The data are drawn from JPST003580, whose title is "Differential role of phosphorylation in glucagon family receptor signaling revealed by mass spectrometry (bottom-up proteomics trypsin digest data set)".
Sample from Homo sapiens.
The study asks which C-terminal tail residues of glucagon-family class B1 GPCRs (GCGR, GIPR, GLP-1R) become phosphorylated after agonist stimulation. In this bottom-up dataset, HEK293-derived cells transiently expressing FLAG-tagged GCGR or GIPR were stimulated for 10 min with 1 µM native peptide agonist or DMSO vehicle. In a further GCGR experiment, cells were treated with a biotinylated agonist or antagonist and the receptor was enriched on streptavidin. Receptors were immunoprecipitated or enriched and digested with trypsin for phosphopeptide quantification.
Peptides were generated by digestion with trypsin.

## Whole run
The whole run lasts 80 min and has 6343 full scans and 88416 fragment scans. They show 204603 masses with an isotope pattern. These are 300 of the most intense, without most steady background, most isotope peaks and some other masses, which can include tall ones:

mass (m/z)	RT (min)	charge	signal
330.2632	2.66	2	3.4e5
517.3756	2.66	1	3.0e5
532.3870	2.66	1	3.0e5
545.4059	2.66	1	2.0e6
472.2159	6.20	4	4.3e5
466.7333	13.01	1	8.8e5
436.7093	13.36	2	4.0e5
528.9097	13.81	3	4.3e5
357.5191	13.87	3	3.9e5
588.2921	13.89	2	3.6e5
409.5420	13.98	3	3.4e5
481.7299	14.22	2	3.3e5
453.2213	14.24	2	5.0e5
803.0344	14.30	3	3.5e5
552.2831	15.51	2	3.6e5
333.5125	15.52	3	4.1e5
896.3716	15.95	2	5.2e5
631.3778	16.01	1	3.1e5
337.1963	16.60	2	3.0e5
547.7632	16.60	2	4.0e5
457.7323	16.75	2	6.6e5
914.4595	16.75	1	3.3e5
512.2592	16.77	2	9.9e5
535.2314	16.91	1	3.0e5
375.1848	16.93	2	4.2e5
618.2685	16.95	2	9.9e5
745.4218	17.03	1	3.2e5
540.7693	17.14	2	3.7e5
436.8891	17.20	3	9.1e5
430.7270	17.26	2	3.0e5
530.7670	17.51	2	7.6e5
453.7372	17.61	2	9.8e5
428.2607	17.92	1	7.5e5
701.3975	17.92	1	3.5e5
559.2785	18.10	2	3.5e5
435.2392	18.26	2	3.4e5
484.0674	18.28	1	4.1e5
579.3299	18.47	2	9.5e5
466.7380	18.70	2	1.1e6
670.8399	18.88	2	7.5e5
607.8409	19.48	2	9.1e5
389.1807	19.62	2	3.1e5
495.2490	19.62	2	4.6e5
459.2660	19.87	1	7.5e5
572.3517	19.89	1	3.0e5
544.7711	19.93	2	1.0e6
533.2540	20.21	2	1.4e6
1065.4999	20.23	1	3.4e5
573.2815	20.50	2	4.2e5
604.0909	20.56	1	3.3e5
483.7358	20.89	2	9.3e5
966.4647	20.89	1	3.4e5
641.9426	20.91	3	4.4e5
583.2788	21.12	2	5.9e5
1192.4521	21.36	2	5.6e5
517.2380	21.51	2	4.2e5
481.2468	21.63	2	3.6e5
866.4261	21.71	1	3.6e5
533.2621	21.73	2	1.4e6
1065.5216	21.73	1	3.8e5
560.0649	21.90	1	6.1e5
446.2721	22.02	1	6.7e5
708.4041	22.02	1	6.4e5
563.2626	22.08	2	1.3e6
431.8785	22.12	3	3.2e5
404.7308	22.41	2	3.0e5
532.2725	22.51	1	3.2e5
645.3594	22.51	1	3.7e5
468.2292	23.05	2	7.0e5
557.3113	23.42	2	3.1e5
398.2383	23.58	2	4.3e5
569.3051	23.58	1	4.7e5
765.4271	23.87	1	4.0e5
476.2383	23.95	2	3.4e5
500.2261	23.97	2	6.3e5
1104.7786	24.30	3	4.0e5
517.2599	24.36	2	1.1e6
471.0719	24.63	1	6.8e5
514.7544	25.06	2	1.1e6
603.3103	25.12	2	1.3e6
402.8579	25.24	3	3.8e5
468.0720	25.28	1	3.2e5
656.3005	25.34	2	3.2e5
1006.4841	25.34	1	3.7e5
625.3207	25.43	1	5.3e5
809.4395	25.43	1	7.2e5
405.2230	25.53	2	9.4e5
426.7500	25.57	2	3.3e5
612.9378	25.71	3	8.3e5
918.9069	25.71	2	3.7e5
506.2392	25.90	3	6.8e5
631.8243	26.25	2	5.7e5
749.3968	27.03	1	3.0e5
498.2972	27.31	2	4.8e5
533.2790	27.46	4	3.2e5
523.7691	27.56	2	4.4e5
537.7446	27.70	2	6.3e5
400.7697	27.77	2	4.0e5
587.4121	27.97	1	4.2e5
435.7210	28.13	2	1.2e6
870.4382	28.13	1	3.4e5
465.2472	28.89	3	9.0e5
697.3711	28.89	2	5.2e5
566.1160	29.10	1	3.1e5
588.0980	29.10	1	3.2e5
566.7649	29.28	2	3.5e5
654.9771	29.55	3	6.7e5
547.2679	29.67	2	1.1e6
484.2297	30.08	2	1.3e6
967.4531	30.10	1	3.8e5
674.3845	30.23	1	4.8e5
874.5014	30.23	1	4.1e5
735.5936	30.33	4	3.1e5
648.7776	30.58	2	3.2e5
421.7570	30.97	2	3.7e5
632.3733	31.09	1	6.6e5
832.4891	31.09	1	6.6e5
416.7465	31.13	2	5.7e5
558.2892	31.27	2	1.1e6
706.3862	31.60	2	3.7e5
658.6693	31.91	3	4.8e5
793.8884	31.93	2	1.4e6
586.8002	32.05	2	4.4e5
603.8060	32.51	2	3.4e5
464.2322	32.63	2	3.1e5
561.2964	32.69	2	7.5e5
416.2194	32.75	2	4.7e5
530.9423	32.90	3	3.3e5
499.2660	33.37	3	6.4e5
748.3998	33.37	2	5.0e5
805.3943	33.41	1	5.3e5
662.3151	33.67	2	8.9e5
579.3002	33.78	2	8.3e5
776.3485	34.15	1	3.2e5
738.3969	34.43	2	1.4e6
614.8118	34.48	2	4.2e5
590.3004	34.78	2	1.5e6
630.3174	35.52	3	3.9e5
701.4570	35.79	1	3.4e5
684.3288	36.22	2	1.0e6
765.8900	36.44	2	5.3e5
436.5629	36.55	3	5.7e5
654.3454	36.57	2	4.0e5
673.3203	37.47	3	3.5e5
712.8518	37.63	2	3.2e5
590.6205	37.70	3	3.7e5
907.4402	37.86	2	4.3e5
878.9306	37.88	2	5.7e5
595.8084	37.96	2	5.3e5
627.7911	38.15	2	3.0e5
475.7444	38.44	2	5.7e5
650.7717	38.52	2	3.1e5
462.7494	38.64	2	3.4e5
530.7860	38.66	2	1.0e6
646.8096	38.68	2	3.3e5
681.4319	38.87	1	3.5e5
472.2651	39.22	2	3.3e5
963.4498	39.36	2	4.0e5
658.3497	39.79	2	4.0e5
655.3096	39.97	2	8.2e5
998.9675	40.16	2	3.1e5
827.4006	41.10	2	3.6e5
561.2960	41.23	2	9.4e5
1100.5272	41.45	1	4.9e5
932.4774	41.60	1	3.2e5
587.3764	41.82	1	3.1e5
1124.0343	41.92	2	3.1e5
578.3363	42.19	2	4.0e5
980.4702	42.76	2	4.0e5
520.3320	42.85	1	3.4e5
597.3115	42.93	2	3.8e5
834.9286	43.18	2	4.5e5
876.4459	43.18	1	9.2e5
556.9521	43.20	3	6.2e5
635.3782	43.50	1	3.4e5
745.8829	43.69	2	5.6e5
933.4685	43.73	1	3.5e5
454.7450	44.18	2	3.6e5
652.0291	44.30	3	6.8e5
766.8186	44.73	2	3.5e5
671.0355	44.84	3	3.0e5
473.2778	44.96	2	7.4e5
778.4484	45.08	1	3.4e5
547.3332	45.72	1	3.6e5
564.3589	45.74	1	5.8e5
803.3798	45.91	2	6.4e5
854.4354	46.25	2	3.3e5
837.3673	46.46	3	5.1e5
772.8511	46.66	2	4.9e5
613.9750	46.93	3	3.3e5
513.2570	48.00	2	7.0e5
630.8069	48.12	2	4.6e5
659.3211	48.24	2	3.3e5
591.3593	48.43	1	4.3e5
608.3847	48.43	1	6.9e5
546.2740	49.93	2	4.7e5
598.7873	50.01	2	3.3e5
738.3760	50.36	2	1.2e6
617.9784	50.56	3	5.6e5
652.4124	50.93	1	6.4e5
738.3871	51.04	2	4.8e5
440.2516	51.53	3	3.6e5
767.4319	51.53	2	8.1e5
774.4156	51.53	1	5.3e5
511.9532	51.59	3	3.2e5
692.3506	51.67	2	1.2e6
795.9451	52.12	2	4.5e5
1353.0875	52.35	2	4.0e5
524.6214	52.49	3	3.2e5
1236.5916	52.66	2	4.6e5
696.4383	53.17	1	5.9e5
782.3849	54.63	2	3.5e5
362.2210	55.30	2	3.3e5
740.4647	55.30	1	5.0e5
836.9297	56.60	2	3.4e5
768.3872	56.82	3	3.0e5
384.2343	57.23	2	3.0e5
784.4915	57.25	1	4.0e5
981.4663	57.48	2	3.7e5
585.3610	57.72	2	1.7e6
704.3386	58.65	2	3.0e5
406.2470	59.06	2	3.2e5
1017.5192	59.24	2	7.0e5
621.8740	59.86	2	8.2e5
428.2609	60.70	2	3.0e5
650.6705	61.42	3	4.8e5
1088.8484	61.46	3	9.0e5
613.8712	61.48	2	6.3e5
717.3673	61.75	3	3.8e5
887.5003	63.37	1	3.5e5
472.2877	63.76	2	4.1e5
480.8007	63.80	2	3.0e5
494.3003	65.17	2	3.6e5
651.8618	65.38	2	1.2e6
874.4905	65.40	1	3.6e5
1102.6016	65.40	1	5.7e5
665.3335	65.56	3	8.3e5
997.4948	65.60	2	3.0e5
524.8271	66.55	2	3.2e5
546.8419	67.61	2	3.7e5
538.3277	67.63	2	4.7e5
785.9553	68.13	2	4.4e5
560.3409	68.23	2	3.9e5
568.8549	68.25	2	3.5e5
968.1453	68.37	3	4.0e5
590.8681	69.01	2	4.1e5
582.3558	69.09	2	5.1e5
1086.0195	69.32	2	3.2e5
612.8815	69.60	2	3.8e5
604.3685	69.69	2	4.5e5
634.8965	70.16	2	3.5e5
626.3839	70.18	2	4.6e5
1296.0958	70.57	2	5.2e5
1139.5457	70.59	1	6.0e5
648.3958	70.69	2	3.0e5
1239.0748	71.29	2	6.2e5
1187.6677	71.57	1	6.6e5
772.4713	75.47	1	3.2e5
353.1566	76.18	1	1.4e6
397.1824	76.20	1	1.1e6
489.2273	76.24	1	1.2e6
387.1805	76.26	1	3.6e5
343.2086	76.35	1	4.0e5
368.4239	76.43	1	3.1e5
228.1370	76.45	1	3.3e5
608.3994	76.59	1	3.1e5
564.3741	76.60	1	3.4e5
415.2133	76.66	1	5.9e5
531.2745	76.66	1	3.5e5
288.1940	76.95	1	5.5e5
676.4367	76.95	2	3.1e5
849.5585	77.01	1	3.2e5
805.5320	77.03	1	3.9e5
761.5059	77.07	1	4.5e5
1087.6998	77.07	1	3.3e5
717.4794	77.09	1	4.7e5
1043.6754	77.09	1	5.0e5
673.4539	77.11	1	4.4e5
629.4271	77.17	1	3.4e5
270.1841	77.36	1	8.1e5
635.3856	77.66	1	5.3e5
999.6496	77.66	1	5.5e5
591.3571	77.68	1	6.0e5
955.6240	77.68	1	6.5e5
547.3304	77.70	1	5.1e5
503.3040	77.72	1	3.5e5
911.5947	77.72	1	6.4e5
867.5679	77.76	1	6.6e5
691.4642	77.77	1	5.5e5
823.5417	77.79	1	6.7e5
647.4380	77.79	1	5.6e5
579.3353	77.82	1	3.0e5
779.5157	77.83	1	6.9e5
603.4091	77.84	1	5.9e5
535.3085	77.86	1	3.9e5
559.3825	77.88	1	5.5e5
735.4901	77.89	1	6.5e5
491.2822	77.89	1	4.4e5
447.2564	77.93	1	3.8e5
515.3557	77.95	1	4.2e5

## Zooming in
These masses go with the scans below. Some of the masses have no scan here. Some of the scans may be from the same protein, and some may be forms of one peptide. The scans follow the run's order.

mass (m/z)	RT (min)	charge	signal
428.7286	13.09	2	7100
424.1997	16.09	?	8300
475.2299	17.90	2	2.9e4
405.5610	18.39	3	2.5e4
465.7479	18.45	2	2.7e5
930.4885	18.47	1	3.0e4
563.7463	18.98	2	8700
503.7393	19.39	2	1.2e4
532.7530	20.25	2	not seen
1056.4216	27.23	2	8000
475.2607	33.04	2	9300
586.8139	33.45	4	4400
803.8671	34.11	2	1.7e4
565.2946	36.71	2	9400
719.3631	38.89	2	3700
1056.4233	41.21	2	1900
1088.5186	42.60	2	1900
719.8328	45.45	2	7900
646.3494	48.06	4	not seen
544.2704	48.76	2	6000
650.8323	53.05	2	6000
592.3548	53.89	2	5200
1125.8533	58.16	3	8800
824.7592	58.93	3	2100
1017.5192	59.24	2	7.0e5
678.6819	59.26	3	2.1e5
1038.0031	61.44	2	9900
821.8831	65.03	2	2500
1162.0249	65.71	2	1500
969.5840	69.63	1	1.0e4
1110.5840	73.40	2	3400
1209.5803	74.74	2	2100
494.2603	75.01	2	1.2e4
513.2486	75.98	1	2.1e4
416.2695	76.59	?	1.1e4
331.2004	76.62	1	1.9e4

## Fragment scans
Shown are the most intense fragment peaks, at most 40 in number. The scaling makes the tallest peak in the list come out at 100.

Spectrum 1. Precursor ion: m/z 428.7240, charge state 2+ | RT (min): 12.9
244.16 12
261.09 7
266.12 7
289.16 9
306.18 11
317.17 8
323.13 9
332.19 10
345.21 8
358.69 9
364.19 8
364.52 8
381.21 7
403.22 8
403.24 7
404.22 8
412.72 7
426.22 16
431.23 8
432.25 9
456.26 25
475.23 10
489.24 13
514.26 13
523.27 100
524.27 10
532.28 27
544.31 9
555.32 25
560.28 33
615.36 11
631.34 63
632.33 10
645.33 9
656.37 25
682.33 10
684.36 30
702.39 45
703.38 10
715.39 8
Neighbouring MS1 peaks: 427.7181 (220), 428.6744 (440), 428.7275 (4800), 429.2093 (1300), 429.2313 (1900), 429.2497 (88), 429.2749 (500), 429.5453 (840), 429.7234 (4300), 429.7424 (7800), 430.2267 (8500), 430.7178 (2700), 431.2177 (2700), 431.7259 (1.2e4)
Interpretation: unassigned

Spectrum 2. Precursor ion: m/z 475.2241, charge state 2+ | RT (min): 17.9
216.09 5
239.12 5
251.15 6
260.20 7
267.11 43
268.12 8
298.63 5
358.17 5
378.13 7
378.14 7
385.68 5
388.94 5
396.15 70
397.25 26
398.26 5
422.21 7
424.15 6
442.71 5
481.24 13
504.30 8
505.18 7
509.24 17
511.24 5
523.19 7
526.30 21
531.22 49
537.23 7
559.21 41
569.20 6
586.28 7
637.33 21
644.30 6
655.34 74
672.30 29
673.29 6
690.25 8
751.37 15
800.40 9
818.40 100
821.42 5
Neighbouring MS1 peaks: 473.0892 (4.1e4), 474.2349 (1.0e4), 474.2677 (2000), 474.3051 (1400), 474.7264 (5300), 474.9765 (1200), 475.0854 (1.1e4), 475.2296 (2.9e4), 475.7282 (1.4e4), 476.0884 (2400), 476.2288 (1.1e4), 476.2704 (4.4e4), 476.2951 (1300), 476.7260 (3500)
Interpretation: MYEEHLK (confidence 99%)
Source protein: Enhancer of rudimentary homolog (ERH, P84090)
Annotation: 251.15 [internal HL], 260.20 [y2], 267.11 [a2], 396.15 [a3], 397.25 [y3], 424.15 [b3], 526.30 [y4], 559.21 [internal YEEH], 637.33 [y5-18], 655.34 [y5], 690.25 [b5], 800.40 [y6-18], 818.40 [y6]

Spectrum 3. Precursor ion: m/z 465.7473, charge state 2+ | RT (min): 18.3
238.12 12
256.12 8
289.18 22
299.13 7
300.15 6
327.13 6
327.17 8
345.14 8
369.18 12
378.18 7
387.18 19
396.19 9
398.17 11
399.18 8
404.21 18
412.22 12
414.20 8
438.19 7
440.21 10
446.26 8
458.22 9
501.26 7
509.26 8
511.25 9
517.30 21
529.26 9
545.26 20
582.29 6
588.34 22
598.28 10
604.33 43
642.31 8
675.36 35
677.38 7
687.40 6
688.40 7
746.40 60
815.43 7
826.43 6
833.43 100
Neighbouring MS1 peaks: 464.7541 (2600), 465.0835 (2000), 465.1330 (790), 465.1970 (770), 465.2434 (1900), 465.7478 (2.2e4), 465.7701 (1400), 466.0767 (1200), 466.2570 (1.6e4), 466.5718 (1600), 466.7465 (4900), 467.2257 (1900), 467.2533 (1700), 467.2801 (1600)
Interpretation: PSAASIDAAK (confidence 99%)
Source protein: Streptavidin (P22629, Streptomyces avidinii), a common contaminant
Annotation: 238.12 [b3-18], 300.15 [internal IDA], 327.17 [b4], 387.18 [y4-17], 396.19 [b5-18], 404.21 [y4], 414.20 [b5], 517.30 [y5], 604.33 [y6], 642.31 [b7], 675.36 [y7], 746.40 [y8], 815.43 [y9-18], 833.43 [y9]

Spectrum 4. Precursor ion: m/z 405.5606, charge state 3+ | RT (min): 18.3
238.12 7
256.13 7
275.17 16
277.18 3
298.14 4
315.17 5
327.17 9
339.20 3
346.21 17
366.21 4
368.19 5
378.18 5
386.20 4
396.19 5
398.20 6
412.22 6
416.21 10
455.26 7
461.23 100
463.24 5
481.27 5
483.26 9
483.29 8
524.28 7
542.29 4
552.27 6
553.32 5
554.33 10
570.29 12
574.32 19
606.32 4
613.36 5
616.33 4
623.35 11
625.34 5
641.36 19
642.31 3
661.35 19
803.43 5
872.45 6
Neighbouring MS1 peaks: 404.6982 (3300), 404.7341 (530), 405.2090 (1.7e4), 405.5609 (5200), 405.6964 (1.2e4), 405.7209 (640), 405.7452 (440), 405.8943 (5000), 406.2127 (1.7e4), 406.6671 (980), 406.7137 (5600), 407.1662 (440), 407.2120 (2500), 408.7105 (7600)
Interpretation: no reliable match

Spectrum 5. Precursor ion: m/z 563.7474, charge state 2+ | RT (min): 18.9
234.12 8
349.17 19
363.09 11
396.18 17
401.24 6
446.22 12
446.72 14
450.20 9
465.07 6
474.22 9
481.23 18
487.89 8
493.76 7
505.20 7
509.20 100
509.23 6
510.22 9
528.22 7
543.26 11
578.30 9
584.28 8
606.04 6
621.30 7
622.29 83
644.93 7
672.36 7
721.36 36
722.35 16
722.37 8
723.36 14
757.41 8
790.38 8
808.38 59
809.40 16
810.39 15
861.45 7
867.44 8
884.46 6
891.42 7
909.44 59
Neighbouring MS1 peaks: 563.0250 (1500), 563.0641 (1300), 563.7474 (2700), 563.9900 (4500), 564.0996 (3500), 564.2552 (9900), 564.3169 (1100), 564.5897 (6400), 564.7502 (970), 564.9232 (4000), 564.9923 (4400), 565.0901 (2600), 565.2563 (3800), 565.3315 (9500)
Interpretation: GC(cam)TSVIC(cam)SDK (confidence 99%)
Source protein: Sarcoplasmic/endoplasmic reticulum calcium ATPase 2 (ATP2A2, P16615) (or a close relative)
Annotation: 349.17 [y3], 396.18 [y7-17^2], 401.24 [internal TSVI], 446.22 [y8-18^2], 505.20 [b5], 509.20 [y4], 622.29 [y5], 721.36 [y6], 790.38 [y7-18], 808.38 [y7], 891.42 [y8-18], 909.44 [y8]

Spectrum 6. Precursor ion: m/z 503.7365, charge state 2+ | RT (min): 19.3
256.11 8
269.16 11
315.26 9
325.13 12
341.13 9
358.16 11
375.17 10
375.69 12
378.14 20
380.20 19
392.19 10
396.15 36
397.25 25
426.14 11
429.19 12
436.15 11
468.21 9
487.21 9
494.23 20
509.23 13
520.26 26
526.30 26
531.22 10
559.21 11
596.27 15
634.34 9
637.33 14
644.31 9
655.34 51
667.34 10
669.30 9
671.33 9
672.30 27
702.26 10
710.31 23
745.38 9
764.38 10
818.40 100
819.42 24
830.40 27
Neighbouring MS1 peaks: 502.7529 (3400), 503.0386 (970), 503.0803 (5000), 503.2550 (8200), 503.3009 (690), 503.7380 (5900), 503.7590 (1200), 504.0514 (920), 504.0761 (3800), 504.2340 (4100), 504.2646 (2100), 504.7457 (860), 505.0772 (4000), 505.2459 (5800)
Against scan 2, the neutral mass is about 57.02 Da heavier. The peaks in common include that scan's y3, y4, y5 and y6.
Interpretation: (cam)-MYEEHLK (confidence 80%); M(cam)YEEHLK (confidence 5%)
These differ only in where the modification sits.
Source protein: Enhancer of rudimentary homolog (ERH, P84090)
Annotation, taking the likeliest candidate: 396.15 [internal EEH], 397.25 [y3], 509.23 [internal EEHL], 526.30 [y4], 559.21 [internal YEEH], 637.33 [y5-18], 655.34 [y5], 818.40 [y6]

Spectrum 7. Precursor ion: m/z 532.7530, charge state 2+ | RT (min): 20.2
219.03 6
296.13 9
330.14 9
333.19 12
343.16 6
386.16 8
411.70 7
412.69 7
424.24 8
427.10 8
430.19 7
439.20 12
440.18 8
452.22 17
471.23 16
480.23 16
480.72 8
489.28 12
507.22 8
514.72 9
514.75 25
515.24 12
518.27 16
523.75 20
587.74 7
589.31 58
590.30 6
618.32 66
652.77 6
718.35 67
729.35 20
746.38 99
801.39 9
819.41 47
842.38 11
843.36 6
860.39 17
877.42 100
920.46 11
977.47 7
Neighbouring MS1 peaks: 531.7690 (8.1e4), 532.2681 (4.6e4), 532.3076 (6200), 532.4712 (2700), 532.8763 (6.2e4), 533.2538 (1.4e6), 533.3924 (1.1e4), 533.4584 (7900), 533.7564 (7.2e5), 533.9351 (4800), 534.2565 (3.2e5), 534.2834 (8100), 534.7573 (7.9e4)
Interpretation: SGTTEANAWK (confidence 99%)
Source protein: Streptavidin (P22629, Streptomyces avidinii), a common contaminant
Annotation: 333.19 [y2], 452.22 [y8-17^2], 480.23 [y9-18^2], 480.72 [y9-17^2], 518.27 [y4], 523.75 [p-18^2], 589.31 [y5], 718.35 [y6], 801.39 [y7-18], 819.41 [y7], 920.46 [y8], 977.47 [y9]

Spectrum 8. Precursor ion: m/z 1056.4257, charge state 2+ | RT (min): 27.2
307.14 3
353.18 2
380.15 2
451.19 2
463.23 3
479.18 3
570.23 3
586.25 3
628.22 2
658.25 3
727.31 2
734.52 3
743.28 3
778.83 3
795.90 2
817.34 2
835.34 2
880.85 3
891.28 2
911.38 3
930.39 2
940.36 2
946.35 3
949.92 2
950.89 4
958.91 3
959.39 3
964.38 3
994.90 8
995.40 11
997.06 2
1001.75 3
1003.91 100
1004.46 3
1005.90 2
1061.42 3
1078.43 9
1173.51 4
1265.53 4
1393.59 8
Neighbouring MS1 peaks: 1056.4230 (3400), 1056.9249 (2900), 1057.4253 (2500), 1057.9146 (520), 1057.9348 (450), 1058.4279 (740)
Interpretation: TYADYESVNEC(cam)ME(cam)GVC(cam)K (confidence 20%); TYADYESVNEC(cam)M(cam)EGVC(cam)K (confidence 20%)
These differ only in where the modification sits.
Source protein: Enhancer of rudimentary homolog (ERH, P84090), if the peptide is right
Annotation, taking the likeliest candidate: 307.14 [y2], 451.19 [b4], 463.23 [y4], 743.28 [b6], 911.38 [b8-18], 940.36 [y7], 1005.90 [y16^2]

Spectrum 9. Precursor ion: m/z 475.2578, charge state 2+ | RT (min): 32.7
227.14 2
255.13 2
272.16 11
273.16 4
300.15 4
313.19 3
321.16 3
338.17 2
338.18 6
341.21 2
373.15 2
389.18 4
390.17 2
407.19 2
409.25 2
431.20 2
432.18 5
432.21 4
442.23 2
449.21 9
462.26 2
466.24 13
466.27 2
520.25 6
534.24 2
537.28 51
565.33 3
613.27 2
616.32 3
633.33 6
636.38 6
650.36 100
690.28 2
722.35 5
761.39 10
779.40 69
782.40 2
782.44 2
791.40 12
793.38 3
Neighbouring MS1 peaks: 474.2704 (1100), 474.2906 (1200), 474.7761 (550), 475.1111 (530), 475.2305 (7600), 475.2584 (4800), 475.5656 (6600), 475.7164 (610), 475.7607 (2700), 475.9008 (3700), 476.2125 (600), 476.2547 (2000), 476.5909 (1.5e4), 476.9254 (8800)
Interpretation: (cam)-LELAQYR (confidence 75%)
Source protein: ATP synthase F(1) complex subunit alpha, mitochondrial (ATP5F1A, P25705), if the peptide is right
Annotation: 272.16 [a2], 300.15 [b2], 313.19 [internal LAQ], 321.16 [y2-17], 338.18 [y2], 449.21 [y3-17], 466.24 [y3], 466.27 [b4-18], 520.25 [y4-17], 537.28 [y4], 633.33 [y5-17], 650.36 [y5], 761.39 [y6-18], 779.40 [y6]

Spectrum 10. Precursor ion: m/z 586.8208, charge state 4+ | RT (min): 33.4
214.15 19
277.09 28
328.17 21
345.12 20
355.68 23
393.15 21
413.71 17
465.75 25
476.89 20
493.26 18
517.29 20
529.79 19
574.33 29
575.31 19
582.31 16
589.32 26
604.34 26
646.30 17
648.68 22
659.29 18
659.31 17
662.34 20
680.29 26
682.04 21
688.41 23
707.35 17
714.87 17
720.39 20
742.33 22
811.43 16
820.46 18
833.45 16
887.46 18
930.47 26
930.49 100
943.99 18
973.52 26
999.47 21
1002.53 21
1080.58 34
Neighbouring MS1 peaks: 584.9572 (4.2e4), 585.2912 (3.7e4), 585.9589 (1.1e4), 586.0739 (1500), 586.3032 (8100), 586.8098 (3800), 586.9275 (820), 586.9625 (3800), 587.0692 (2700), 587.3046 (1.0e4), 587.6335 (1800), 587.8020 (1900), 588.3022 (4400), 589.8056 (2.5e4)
Relative to scan 3, the neutral mass is about 1413.77 Da heavier. Recurring here: that scan's y5, y6 and y9.
Interpretation: STLVGHDTFTKVKPSAASIDAAK (confidence 90%)
Source protein: Streptavidin (P22629, Streptomyces avidinii), a common contaminant
Annotation: 355.68 [b7^2], 465.75 [y10^2], 517.29 [y5], 529.79 [y11^2], 582.31 [p-18^4], 604.34 [y6], 648.68 [y19^3], 833.45 [y9], 930.49 [y10], 943.99 [y18^2]

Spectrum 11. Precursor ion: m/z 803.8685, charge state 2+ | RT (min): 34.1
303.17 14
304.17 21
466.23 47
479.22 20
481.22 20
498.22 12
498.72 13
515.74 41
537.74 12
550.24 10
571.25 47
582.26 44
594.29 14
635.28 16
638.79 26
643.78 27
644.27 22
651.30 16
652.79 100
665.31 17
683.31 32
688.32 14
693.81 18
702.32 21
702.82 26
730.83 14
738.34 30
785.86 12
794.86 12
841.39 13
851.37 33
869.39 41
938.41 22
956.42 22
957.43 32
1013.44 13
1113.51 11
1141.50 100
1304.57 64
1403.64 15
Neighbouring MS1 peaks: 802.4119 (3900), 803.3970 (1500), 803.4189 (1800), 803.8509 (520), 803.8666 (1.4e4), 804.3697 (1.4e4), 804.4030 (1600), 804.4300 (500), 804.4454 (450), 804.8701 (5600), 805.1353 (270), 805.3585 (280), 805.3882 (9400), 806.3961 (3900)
Interpretation: NAHSATTWSGQYVGGA (confidence 99%)
Source protein: Streptavidin (P22629, Streptomyces avidinii), a common contaminant
Annotation: 303.17 [y4], 466.23 [y5], 481.22 [b5], 498.22 [b10-18^2], 498.72 [b10-17^2], 571.25 [b11^2], 582.26 [b6], 594.29 [y6], 643.78 [b12-18^2], 644.27 [b12-17^2], 651.30 [y7], 652.79 [b12^2], 665.31 [b7-18], 683.31 [b7], 693.81 [b13-17^2], 702.32 [b13^2], 702.82 [b13^2 M+1], 730.83 [b14^2], 738.34 [y8], 794.86 [p-18^2], 841.39 [a8], 851.37 [b8-18], 869.39 [b8], 938.41 [b9-18], 956.42 [b9], 1013.44 [b10], 1113.51 [a11], 1141.50 [b11], 1304.57 [b12], 1403.64 [b13]

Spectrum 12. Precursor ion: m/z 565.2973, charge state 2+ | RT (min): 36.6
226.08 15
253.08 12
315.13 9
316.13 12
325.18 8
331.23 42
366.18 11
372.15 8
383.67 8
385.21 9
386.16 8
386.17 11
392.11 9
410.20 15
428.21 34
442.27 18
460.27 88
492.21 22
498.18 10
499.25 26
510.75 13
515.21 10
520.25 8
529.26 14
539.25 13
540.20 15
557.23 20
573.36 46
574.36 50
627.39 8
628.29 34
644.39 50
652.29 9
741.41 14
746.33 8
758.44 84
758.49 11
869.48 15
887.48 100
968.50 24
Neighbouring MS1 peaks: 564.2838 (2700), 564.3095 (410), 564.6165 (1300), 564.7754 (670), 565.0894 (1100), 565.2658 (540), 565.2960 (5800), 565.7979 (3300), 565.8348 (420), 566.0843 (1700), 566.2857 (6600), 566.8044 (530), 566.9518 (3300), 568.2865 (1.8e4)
Interpretation: (cam)-NAENAIEALK (confidence 65%)
Source protein: Sarcoplasmic/endoplasmic reticulum calcium ATPase 2 (ATP2A2, P16615) (or a close relative), if the peptide is right
Annotation: 226.08 [b2-17], 315.13 [internal AEN], 331.23 [y3], 372.15 [b3], 385.21 [internal AIEA], 428.21 [internal ENAI], 442.27 [y4-18], 460.27 [y4], 540.20 [b5-17], 557.23 [b5], 573.36 [y5], 644.39 [y6], 741.41 [y7-17], 758.44 [y7], 869.48 [y8-18], 887.48 [y8]

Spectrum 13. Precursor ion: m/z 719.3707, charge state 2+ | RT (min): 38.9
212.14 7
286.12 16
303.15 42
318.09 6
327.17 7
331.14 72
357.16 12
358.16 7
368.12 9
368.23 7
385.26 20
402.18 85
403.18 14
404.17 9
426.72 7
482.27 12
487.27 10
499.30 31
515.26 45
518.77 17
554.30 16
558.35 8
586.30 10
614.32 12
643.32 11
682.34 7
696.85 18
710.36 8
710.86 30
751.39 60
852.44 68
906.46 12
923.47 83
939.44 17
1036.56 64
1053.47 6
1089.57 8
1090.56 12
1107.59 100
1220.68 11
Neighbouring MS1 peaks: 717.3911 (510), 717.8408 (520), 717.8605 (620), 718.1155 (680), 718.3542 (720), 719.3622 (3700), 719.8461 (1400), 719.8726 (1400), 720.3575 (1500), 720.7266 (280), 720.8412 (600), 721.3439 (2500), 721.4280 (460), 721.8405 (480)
Interpretation: (cam)-C(cam)LALATHDNPLR (confidence 90%)
Source protein: Sarcoplasmic/endoplasmic reticulum calcium ATPase 2 (ATP2A2, P16615)
Annotation: 303.15 [a2], 331.14 [b2], 368.23 [y3-17], 385.26 [y3], 402.18 [b3], 426.72 [y7^2], 482.27 [y4-17], 487.27 [a4], 499.30 [y4], 515.26 [b4], 518.77 [y9^2], 554.30 [y10^2], 586.30 [b5], 614.32 [y5], 710.36 [p-18^2], 710.86 [p-17^2], 751.39 [y6], 852.44 [y7], 906.46 [y8-17], 923.47 [y8], 939.44 [b8], 1036.56 [y9], 1053.47 [b9], 1089.57 [y10-18], 1090.56 [y10-17], 1107.59 [y10], 1220.68 [y11]

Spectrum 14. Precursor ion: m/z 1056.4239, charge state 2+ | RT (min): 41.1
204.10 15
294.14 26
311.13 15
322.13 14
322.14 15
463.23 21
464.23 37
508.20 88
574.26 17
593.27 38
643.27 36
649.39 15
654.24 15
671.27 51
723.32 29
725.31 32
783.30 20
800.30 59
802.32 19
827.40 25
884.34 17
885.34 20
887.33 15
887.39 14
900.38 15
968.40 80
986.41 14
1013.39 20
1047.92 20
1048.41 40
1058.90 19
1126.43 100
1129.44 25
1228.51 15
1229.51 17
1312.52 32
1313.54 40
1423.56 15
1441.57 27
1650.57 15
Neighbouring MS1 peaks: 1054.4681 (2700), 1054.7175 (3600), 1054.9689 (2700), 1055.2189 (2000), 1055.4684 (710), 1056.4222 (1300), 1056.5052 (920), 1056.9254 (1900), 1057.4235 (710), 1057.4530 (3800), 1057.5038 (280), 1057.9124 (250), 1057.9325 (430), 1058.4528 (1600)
Interpretation: (cam)-TYADYESVNEC(cam)MEGVC(cam)K (confidence 75%)
Source protein: Enhancer of rudimentary homolog (ERH, P84090), if the peptide is right
Annotation: 322.14 [b2], 463.23 [y4], 508.20 [b4], 574.26 [y5-18], 643.27 [a5], 671.27 [b5], 723.32 [y6], 800.30 [b6], 887.33 [b7], 968.40 [b8-18], 986.41 [b8], 1047.92 [p-17^2], 1126.43 [y9], 1229.51 [b10], 1312.52 [y11], 1313.54 [y11 M+1], 1423.56 [y12-18], 1441.57 [y12]

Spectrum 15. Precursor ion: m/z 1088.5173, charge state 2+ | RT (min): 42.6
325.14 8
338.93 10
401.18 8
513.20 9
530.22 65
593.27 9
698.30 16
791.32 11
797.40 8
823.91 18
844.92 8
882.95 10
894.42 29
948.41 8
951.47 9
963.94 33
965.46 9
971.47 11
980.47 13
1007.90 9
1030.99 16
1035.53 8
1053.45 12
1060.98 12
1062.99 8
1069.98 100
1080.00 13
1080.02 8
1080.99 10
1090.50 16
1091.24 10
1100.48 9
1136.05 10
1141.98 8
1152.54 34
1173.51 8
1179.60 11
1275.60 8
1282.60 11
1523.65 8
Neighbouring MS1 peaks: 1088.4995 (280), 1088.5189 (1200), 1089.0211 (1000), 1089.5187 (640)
Interpretation: (cam)-GGTQEPAPVPAEPFDNTTYK (confidence 40%)
Source protein: Isoform 2 of NADH dehydrogenase [ubiquinone] flavoprotein 3, mitochondrial (NDUFV3, P56181-2), if the peptide is right
Annotation: 401.18 [b4], 513.20 [b5-17], 530.22 [b5], 593.27 [y10^2], 698.30 [b7], 823.91 [y15^2], 894.42 [b9], 1080.00 [p-17^2], 1282.60 [y11]

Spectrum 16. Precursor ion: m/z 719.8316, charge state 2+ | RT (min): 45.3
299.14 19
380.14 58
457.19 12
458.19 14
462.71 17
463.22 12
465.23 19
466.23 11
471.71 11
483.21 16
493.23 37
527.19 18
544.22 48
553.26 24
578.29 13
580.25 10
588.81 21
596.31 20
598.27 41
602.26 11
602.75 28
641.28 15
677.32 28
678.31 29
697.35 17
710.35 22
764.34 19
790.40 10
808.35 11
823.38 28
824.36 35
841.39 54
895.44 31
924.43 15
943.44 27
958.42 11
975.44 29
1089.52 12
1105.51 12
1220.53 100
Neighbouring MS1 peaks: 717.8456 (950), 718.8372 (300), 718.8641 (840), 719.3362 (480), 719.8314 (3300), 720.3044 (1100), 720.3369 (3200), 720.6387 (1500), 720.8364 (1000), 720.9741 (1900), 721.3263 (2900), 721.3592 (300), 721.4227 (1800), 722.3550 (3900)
Interpretation: MNPNSPSITYDIS (confidence 99%)
Source protein: Enhancer of rudimentary homolog (ERH, P84090)
Annotation: 299.14 [internal PNS], 457.19 [b4], 465.23 [internal SITY], 527.19 [b5-17], 544.22 [b5], 580.25 [y5-18], 596.31 [internal PNSPSI], 598.27 [y5], 641.28 [b6], 677.32 [internal PSITYD], 823.38 [b8-18], 824.36 [b8-17], 841.39 [b8], 895.44 [y8], 924.43 [b9-18], 1105.51 [b10], 1220.53 [b11]

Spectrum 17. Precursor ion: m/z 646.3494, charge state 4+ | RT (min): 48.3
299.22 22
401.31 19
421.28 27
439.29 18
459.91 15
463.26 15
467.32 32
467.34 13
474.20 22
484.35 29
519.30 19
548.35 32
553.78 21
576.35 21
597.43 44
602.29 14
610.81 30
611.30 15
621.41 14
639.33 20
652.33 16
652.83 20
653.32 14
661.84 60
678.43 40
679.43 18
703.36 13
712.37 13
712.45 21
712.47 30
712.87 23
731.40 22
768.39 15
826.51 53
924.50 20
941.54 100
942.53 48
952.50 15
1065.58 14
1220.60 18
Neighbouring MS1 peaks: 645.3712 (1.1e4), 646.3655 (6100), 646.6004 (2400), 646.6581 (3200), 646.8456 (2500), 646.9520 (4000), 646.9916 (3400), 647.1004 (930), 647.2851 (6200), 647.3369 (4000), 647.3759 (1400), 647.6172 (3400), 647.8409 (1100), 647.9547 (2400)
Interpretation: unassigned

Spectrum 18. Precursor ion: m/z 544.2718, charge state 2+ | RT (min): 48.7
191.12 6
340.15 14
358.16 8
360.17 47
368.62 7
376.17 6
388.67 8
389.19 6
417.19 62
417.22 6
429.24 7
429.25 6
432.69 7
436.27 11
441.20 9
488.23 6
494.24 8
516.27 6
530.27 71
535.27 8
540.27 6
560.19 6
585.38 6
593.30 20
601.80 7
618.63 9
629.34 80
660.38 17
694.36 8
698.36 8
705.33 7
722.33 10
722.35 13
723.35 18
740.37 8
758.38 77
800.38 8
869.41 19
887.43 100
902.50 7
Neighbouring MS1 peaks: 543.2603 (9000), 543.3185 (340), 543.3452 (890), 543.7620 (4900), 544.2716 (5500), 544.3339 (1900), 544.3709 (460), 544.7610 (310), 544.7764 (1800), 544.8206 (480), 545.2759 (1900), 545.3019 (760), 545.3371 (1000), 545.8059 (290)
Interpretation: TVEEVLGHFG (confidence 99%)
Source protein: Sarcoplasmic/endoplasmic reticulum calcium ATPase 2 (ATP2A2, P16615)
Annotation: 340.15 [internal VEE-18], 358.16 [internal VEE], 360.17 [y3], 417.19 [y4], 441.20 [b4-18], 530.27 [y5], 535.27 [p-18^2], 540.27 [b5-18], 629.34 [y6], 740.37 [y7-18], 758.38 [y7], 869.41 [y8-18], 887.43 [y8]

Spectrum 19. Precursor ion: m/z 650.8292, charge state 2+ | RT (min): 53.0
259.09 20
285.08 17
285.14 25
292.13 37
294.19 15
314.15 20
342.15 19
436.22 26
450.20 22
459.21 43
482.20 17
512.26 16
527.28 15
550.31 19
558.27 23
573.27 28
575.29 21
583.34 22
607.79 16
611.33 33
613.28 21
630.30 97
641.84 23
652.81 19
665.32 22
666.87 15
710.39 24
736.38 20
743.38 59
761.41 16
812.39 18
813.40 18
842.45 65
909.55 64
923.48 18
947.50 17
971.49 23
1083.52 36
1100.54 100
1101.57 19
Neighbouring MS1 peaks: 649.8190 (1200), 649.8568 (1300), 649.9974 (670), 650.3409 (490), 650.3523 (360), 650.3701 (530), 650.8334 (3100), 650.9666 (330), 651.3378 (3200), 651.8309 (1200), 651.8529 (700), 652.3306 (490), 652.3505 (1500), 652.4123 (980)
Against scan 18, the neutral mass is about 213.11 Da heavier. Moved by the same mass: that scan's y3 to 573.27 (y5 here), y4 to 630.30 (y6 here), y5 to 743.38 (y7 here), y6 to 842.45 (y8 here), y7 to 971.49 (y9 here).
Interpretation: TVEEVLGHFGVN (confidence 99%)
Source protein: Sarcoplasmic/endoplasmic reticulum calcium ATPase 2 (ATP2A2, P16615)
Annotation: 285.14 [internal HF], 342.15 [internal GHF], 436.22 [y4], 459.21 [b4], 558.27 [b5], 573.27 [y5], 613.28 [y6-17], 630.30 [y6], 641.84 [p-18^2], 743.38 [y7], 842.45 [y8], 971.49 [y9], 1083.52 [y10-17], 1100.54 [y10]

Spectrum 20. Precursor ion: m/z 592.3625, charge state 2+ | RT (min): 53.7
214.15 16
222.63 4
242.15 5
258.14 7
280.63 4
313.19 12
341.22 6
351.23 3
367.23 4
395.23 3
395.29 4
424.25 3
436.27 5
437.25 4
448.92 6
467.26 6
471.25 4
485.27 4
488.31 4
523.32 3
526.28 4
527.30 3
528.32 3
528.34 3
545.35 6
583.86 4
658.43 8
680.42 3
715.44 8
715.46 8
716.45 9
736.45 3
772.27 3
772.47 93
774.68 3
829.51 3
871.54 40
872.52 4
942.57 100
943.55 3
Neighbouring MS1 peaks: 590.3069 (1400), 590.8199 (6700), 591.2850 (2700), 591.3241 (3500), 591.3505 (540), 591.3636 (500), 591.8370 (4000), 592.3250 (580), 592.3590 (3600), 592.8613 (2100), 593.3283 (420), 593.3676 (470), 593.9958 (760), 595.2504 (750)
Interpretation: (cam)-ALAVGGLGSIIR (confidence 80%)
Source protein: Actin-related protein 2/3 complex subunit 5-like protein (ARPC5L, Q9BPX5), if the peptide is right
Annotation: 214.15 [a2], 242.15 [b2], 258.14 [internal LGS], 313.19 [b3], 341.22 [internal LAVG], 436.27 [y9^2], 488.31 [y4], 528.32 [y5-17], 528.34 [y11^2], 545.35 [y5], 583.86 [p-17^2], 658.43 [y6], 715.44 [y7], 772.47 [y8], 871.54 [y9], 942.57 [y10]

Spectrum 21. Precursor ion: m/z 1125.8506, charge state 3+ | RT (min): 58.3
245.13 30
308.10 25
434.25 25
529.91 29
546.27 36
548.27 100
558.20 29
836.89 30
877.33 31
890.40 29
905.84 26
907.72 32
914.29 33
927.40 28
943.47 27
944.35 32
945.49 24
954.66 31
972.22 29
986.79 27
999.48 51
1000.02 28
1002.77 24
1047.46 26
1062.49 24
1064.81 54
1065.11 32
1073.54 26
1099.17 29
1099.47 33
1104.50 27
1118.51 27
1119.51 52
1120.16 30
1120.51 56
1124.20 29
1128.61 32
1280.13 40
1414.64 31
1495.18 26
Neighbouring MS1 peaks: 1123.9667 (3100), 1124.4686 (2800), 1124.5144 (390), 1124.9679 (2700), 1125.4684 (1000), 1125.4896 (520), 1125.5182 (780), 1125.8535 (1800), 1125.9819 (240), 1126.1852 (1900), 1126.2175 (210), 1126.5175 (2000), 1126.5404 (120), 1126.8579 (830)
Interpretation: AIFDTPDEDPNYN(deam)PLPEERPGGFAWGEGQR (confidence 35%)
Source protein: Derlin-2 (DERL2, Q9GZP9), if the peptide is right
Annotation: 546.27 [y5], 548.27 [b5], 836.89 [y15^2], 999.48 [y18^2], 1047.46 [y10-17], 1099.47 [b19-17^2], 1120.16 [p-17^3], 1414.64 [y25^2]

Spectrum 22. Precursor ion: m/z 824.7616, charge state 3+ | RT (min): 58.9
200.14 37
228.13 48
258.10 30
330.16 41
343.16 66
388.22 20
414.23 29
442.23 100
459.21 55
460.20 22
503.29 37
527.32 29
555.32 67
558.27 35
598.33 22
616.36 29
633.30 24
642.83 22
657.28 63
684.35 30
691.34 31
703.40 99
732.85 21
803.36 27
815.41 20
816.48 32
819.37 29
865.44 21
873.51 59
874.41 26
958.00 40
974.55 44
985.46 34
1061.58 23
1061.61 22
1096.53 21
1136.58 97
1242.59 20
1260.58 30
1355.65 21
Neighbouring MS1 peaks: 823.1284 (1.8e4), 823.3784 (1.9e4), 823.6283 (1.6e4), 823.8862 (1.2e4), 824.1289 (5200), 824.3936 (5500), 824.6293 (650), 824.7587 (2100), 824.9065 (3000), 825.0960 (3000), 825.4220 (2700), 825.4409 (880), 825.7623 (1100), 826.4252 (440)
Interpretation: TVEEVLGHFGVNESTGLSLEQVK (confidence 99%)
Source protein: Sarcoplasmic/endoplasmic reticulum calcium ATPase 2 (ATP2A2, P16615)
Annotation: 200.14 [internal QV-28], 228.13 [internal QV], 330.16 [b3], 343.16 [internal VNE], 459.21 [b4], 503.29 [y4], 558.27 [b5], 616.36 [y5], 703.40 [y6], 816.48 [y7], 865.44 [b8], 873.51 [y8], 958.00 [y18^2], 974.55 [y9], 1061.58 [y10], 1136.58 [y21^2]

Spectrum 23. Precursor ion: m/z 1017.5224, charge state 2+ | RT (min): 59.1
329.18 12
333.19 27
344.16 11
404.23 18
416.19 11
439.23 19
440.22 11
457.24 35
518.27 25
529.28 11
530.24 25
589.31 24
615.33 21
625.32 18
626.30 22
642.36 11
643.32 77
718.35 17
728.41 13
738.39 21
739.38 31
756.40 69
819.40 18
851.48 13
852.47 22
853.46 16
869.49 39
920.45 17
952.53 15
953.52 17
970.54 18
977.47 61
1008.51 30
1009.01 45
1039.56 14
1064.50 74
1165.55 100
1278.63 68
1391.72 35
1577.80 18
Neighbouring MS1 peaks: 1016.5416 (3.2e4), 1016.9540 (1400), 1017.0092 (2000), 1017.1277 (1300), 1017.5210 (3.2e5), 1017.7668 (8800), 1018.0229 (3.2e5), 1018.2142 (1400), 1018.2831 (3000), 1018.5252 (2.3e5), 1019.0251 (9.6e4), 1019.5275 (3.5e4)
Against scan 7, this peptide measures about 969.54 Da heavier. Shared peaks include scan 7's y2, y4, y5, y6, y7, y8 and y9.
Interpretation: INTQWLLTSGTTEANAWK (confidence 99%)
Source protein: Streptavidin (P22629, Streptomyces avidinii), a common contaminant
Annotation: 329.18 [b3], 333.19 [y2], 344.16 [internal NTQ], 404.23 [y3], 416.19 [internal TQW], 439.23 [b4-18], 440.22 [b4-17], 457.24 [b4], 518.27 [y4], 529.28 [internal TQWL], 530.24 [internal NTQW], 589.31 [y5], 615.33 [a5], 626.30 [b5-17], 643.32 [b5], 718.35 [y6], 728.41 [a6], 738.39 [b6-18], 739.38 [b6-17], 756.40 [b6], 819.40 [y7], 851.48 [b7-18], 852.47 [b7-17], 869.49 [b7], 920.45 [y8], 952.53 [b8-18], 953.52 [b8-18 M+1], 970.54 [b8], 977.47 [y9], 1008.51 [p-18^2], 1009.01 [p-17^2], 1039.56 [b9-18], 1064.50 [y10], 1165.55 [y11], 1278.63 [y12], 1391.72 [y13], 1577.80 [y14]

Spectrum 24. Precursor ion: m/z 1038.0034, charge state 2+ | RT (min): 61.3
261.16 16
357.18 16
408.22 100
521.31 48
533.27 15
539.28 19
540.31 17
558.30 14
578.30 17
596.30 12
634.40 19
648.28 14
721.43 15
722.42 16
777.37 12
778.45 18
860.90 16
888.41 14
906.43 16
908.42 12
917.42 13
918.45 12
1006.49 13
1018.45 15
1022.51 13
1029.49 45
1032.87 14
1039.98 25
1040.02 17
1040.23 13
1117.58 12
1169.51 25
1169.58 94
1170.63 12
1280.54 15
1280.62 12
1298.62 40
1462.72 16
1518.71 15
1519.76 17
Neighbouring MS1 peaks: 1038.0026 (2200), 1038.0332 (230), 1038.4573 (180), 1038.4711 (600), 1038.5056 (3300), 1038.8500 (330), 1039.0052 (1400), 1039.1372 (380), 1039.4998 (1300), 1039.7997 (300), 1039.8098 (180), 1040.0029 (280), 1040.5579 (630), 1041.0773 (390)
Interpretation: ELLNSGYEFDEGSIIFNK (confidence 99%)
Source protein: ATP synthase F(1) complex subunit gamma, mitochondrial (ATP5F1C, P36542)
Annotation: 261.16 [y2], 408.22 [y3], 521.31 [y4], 539.28 [b5-18], 596.30 [b6-18], 634.40 [y5], 721.43 [y6], 777.37 [b7], 778.45 [y7], 888.41 [b8-18], 906.43 [b8], 908.42 [y16-17^2], 1022.51 [y9], 1029.49 [p-17^2], 1169.58 [y10], 1280.54 [b11-17], 1280.62 [y11-18], 1298.62 [y11], 1518.71 [y13]

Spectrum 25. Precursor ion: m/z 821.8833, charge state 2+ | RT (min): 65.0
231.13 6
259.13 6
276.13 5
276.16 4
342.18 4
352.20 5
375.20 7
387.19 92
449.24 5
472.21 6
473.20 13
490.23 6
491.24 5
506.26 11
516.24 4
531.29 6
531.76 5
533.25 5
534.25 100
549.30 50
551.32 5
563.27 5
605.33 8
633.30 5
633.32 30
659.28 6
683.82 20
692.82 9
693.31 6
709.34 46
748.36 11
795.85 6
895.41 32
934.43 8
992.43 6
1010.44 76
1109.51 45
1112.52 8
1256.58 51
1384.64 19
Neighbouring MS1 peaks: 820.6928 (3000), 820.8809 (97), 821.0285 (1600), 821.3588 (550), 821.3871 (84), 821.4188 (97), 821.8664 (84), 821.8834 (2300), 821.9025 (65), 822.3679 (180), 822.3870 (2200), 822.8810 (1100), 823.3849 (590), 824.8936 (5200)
Interpretation: DYVIPC(cam)FDSVNSAR (confidence 40%)
Source protein: Leucine-rich PPR motif-containing protein, mitochondrial (LRPPRC, P42704), if the peptide is right
Annotation: 491.24 [b4], 633.30 [y11^2], 633.32 [y6], 748.36 [y7], 895.41 [b7], 992.43 [b8-18], 1010.44 [b8]

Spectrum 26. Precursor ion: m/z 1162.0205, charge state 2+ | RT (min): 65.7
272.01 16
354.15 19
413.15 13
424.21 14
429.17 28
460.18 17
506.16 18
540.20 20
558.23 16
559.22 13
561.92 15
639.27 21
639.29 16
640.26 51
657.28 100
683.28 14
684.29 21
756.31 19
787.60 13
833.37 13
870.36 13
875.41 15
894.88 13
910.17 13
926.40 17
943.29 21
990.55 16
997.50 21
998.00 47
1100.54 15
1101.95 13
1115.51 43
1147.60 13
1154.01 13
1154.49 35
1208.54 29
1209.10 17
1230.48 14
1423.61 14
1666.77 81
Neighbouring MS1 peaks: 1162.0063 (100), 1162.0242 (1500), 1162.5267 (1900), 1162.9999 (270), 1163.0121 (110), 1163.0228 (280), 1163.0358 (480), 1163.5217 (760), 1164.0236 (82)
Interpretation: EGNQEVPFDVPELWYEDEK (confidence 60%)
Source protein: Leucine-rich PPR motif-containing protein, mitochondrial (LRPPRC, P42704), if the peptide is right
Annotation: 429.17 [b4], 540.20 [b5-18], 639.27 [b6-18], 640.26 [b6-17], 657.28 [b6], 683.28 [y5], 1115.51 [b10], 1208.54 [y9], 1666.77 [y13]

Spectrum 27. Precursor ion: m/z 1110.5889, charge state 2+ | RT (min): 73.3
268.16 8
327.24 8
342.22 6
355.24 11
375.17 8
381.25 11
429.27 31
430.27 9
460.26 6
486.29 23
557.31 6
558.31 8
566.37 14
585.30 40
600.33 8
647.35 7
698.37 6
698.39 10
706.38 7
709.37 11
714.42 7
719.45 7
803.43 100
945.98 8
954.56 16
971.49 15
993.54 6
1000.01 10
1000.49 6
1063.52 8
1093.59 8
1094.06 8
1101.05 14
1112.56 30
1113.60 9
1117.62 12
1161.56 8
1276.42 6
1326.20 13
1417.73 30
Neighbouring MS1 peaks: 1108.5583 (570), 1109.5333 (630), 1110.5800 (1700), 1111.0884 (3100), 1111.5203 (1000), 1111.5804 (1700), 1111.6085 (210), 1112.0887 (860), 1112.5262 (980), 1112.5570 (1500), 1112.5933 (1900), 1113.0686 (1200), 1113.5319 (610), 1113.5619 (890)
Interpretation: LVAAPLFELYDNAPGYGPIIS (confidence 90%)
Source protein: Cleavage and polyadenylation specificity factor subunit 5 (NUDT21, O43809)
Annotation: 327.24 [a4], 355.24 [b4], 375.17 [internal PGYG], 429.27 [y4], 486.29 [y5], 585.30 [internal PGYGPI], 706.38 [y7], 803.43 [y8], 954.56 [b9], 971.49 [y10-17], 1117.62 [b10], 1417.73 [b13]

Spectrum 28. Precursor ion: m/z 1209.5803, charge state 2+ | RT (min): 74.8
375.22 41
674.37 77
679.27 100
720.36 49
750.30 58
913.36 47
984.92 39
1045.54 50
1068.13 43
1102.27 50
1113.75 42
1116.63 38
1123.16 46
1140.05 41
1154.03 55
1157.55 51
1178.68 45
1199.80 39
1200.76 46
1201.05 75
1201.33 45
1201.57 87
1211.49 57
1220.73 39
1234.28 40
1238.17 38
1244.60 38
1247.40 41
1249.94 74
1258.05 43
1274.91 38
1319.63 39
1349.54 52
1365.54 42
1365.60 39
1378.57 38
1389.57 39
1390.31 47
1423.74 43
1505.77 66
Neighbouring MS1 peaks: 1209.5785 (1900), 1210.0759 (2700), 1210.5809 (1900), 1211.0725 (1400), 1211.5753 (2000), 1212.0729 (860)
Interpretation: (cam)-YTNNEAYFDVVEEIDAIIDK (confidence 40%)
Source protein: AP-3 complex subunit mu-1 (AP3M1, Q9Y2T2), if the peptide is right
Annotation: 375.22 [y3], 674.37 [y6], 679.27 [b5], 750.30 [b6], 913.36 [b7], 1045.54 [y9], 1201.05 [p-17^2], 1505.77 [y13]

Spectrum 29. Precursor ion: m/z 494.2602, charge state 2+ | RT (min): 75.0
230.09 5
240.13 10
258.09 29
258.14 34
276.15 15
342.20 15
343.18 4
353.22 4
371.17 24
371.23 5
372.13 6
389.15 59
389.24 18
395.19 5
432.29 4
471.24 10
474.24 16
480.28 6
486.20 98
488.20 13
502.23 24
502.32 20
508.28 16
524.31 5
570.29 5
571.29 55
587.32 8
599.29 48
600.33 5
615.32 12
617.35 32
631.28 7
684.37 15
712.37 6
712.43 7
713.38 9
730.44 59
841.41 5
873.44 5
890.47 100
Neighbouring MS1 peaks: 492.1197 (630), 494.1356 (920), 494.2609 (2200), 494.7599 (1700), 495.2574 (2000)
Interpretation: QNQDLIEK (confidence 95%)
Source protein: Centrosomal protein of 85 kDa (CEP85, Q6P2H3)
Annotation: 258.14 [y2-18], 276.15 [y2], 343.18 [a3], 371.17 [b3], 371.23 [y3-18], 389.24 [y3], 486.20 [b4], 502.32 [y4], 571.29 [a5], 599.29 [b5], 600.33 [y5-17], 617.35 [y5], 684.37 [a6], 712.37 [b6], 841.41 [b7]

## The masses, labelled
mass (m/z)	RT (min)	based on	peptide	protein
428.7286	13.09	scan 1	no label	-
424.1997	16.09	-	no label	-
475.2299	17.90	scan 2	MYEEHLK	ERH
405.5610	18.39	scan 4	no label	-
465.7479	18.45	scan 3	PSAASIDAAK	Streptavidin (P22629) of Streptomyces avidinii, a contaminant
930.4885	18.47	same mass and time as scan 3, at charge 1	PSAASIDAAK	Streptavidin (P22629) of Streptomyces avidinii, a contaminant
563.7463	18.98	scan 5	GC(cam)TSVIC(cam)SDK	ATP2A2 (or a close relative)
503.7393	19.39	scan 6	(cam)-MYEEHLK (site uncertain)	ERH
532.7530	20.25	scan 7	SGTTEANAWK	Streptavidin (P22629) of Streptomyces avidinii, a contaminant
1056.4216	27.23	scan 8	TYADYESVNEC(cam)ME(cam)GVC(cam)K (only a guess)	ERH, if the peptide is right
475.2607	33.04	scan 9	(cam)-LELAQYR (uncertain)	ATP5F1A, if the peptide is right
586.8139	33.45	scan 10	STLVGHDTFTKVKPSAASIDAAK	Streptavidin (P22629) of Streptomyces avidinii, a contaminant
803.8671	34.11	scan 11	NAHSATTWSGQYVGGA	Streptavidin (P22629) of Streptomyces avidinii, a contaminant
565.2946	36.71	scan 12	(cam)-NAENAIEALK (uncertain)	ATP2A2 (or a close relative), if the peptide is right
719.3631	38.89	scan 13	(cam)-C(cam)LALATHDNPLR	ATP2A2
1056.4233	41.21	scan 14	(cam)-TYADYESVNEC(cam)MEGVC(cam)K (uncertain)	ERH, if the peptide is right
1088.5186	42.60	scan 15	(cam)-GGTQEPAPVPAEPFDNTTYK (only a guess)	NDUFV3, if the peptide is right
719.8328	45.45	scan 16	MNPNSPSITYDIS	ERH
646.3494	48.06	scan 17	no label	-
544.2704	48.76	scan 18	TVEEVLGHFG	ATP2A2
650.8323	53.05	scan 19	TVEEVLGHFGVN	ATP2A2
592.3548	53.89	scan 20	(cam)-ALAVGGLGSIIR (uncertain)	ARPC5L, if the peptide is right
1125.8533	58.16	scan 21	AIFDTPDEDPNYN(deam)PLPEERPGGFAWGEGQR (only a guess)	DERL2, if the peptide is right
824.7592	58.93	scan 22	TVEEVLGHFGVNESTGLSLEQVK	ATP2A2
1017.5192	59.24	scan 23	INTQWLLTSGTTEANAWK	Streptavidin (P22629) of Streptomyces avidinii, a contaminant
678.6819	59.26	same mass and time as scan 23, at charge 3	INTQWLLTSGTTEANAWK	Streptavidin (P22629) of Streptomyces avidinii, a contaminant
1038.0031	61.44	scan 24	ELLNSGYEFDEGSIIFNK	ATP5F1C
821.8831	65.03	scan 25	DYVIPC(cam)FDSVNSAR (only a guess)	LRPPRC, if the peptide is right
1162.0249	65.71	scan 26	EGNQEVPFDVPELWYEDEK (uncertain)	LRPPRC, if the peptide is right
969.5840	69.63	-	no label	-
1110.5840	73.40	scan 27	LVAAPLFELYDNAPGYGPIIS	NUDT21
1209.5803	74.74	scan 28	(cam)-YTNNEAYFDVVEEIDAIIDK (only a guess)	AP3M1, if the peptide is right
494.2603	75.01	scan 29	QNQDLIEK	CEP85
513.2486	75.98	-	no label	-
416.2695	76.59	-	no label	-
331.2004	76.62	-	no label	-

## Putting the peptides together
- Scans 2, 6 and 16: 2 peptides of Enhancer of rudimentary homolog (ERH, P84090). These scans cover residues 35-41 and 43-55 of its 104 residues. Scans 8 and 14 may belong here too.
- Scans 3, 7, 10, 11 and 23: 5 peptides of Streptavidin (P22629, Streptomyces avidinii), a common contaminant. These scans cover residues 109-124 and 128-168 of its 183 residues.
- Scans 5, 13, 18, 19 and 22: 5 peptides of Sarcoplasmic/endoplasmic reticulum calcium ATPase 2 (ATP2A2, P16615). These scans cover residues 8-30, 343-352 and 560-571 of its 1042 residues. 1 of the peptides could also come from a close relative. Scan 12 may belong here too.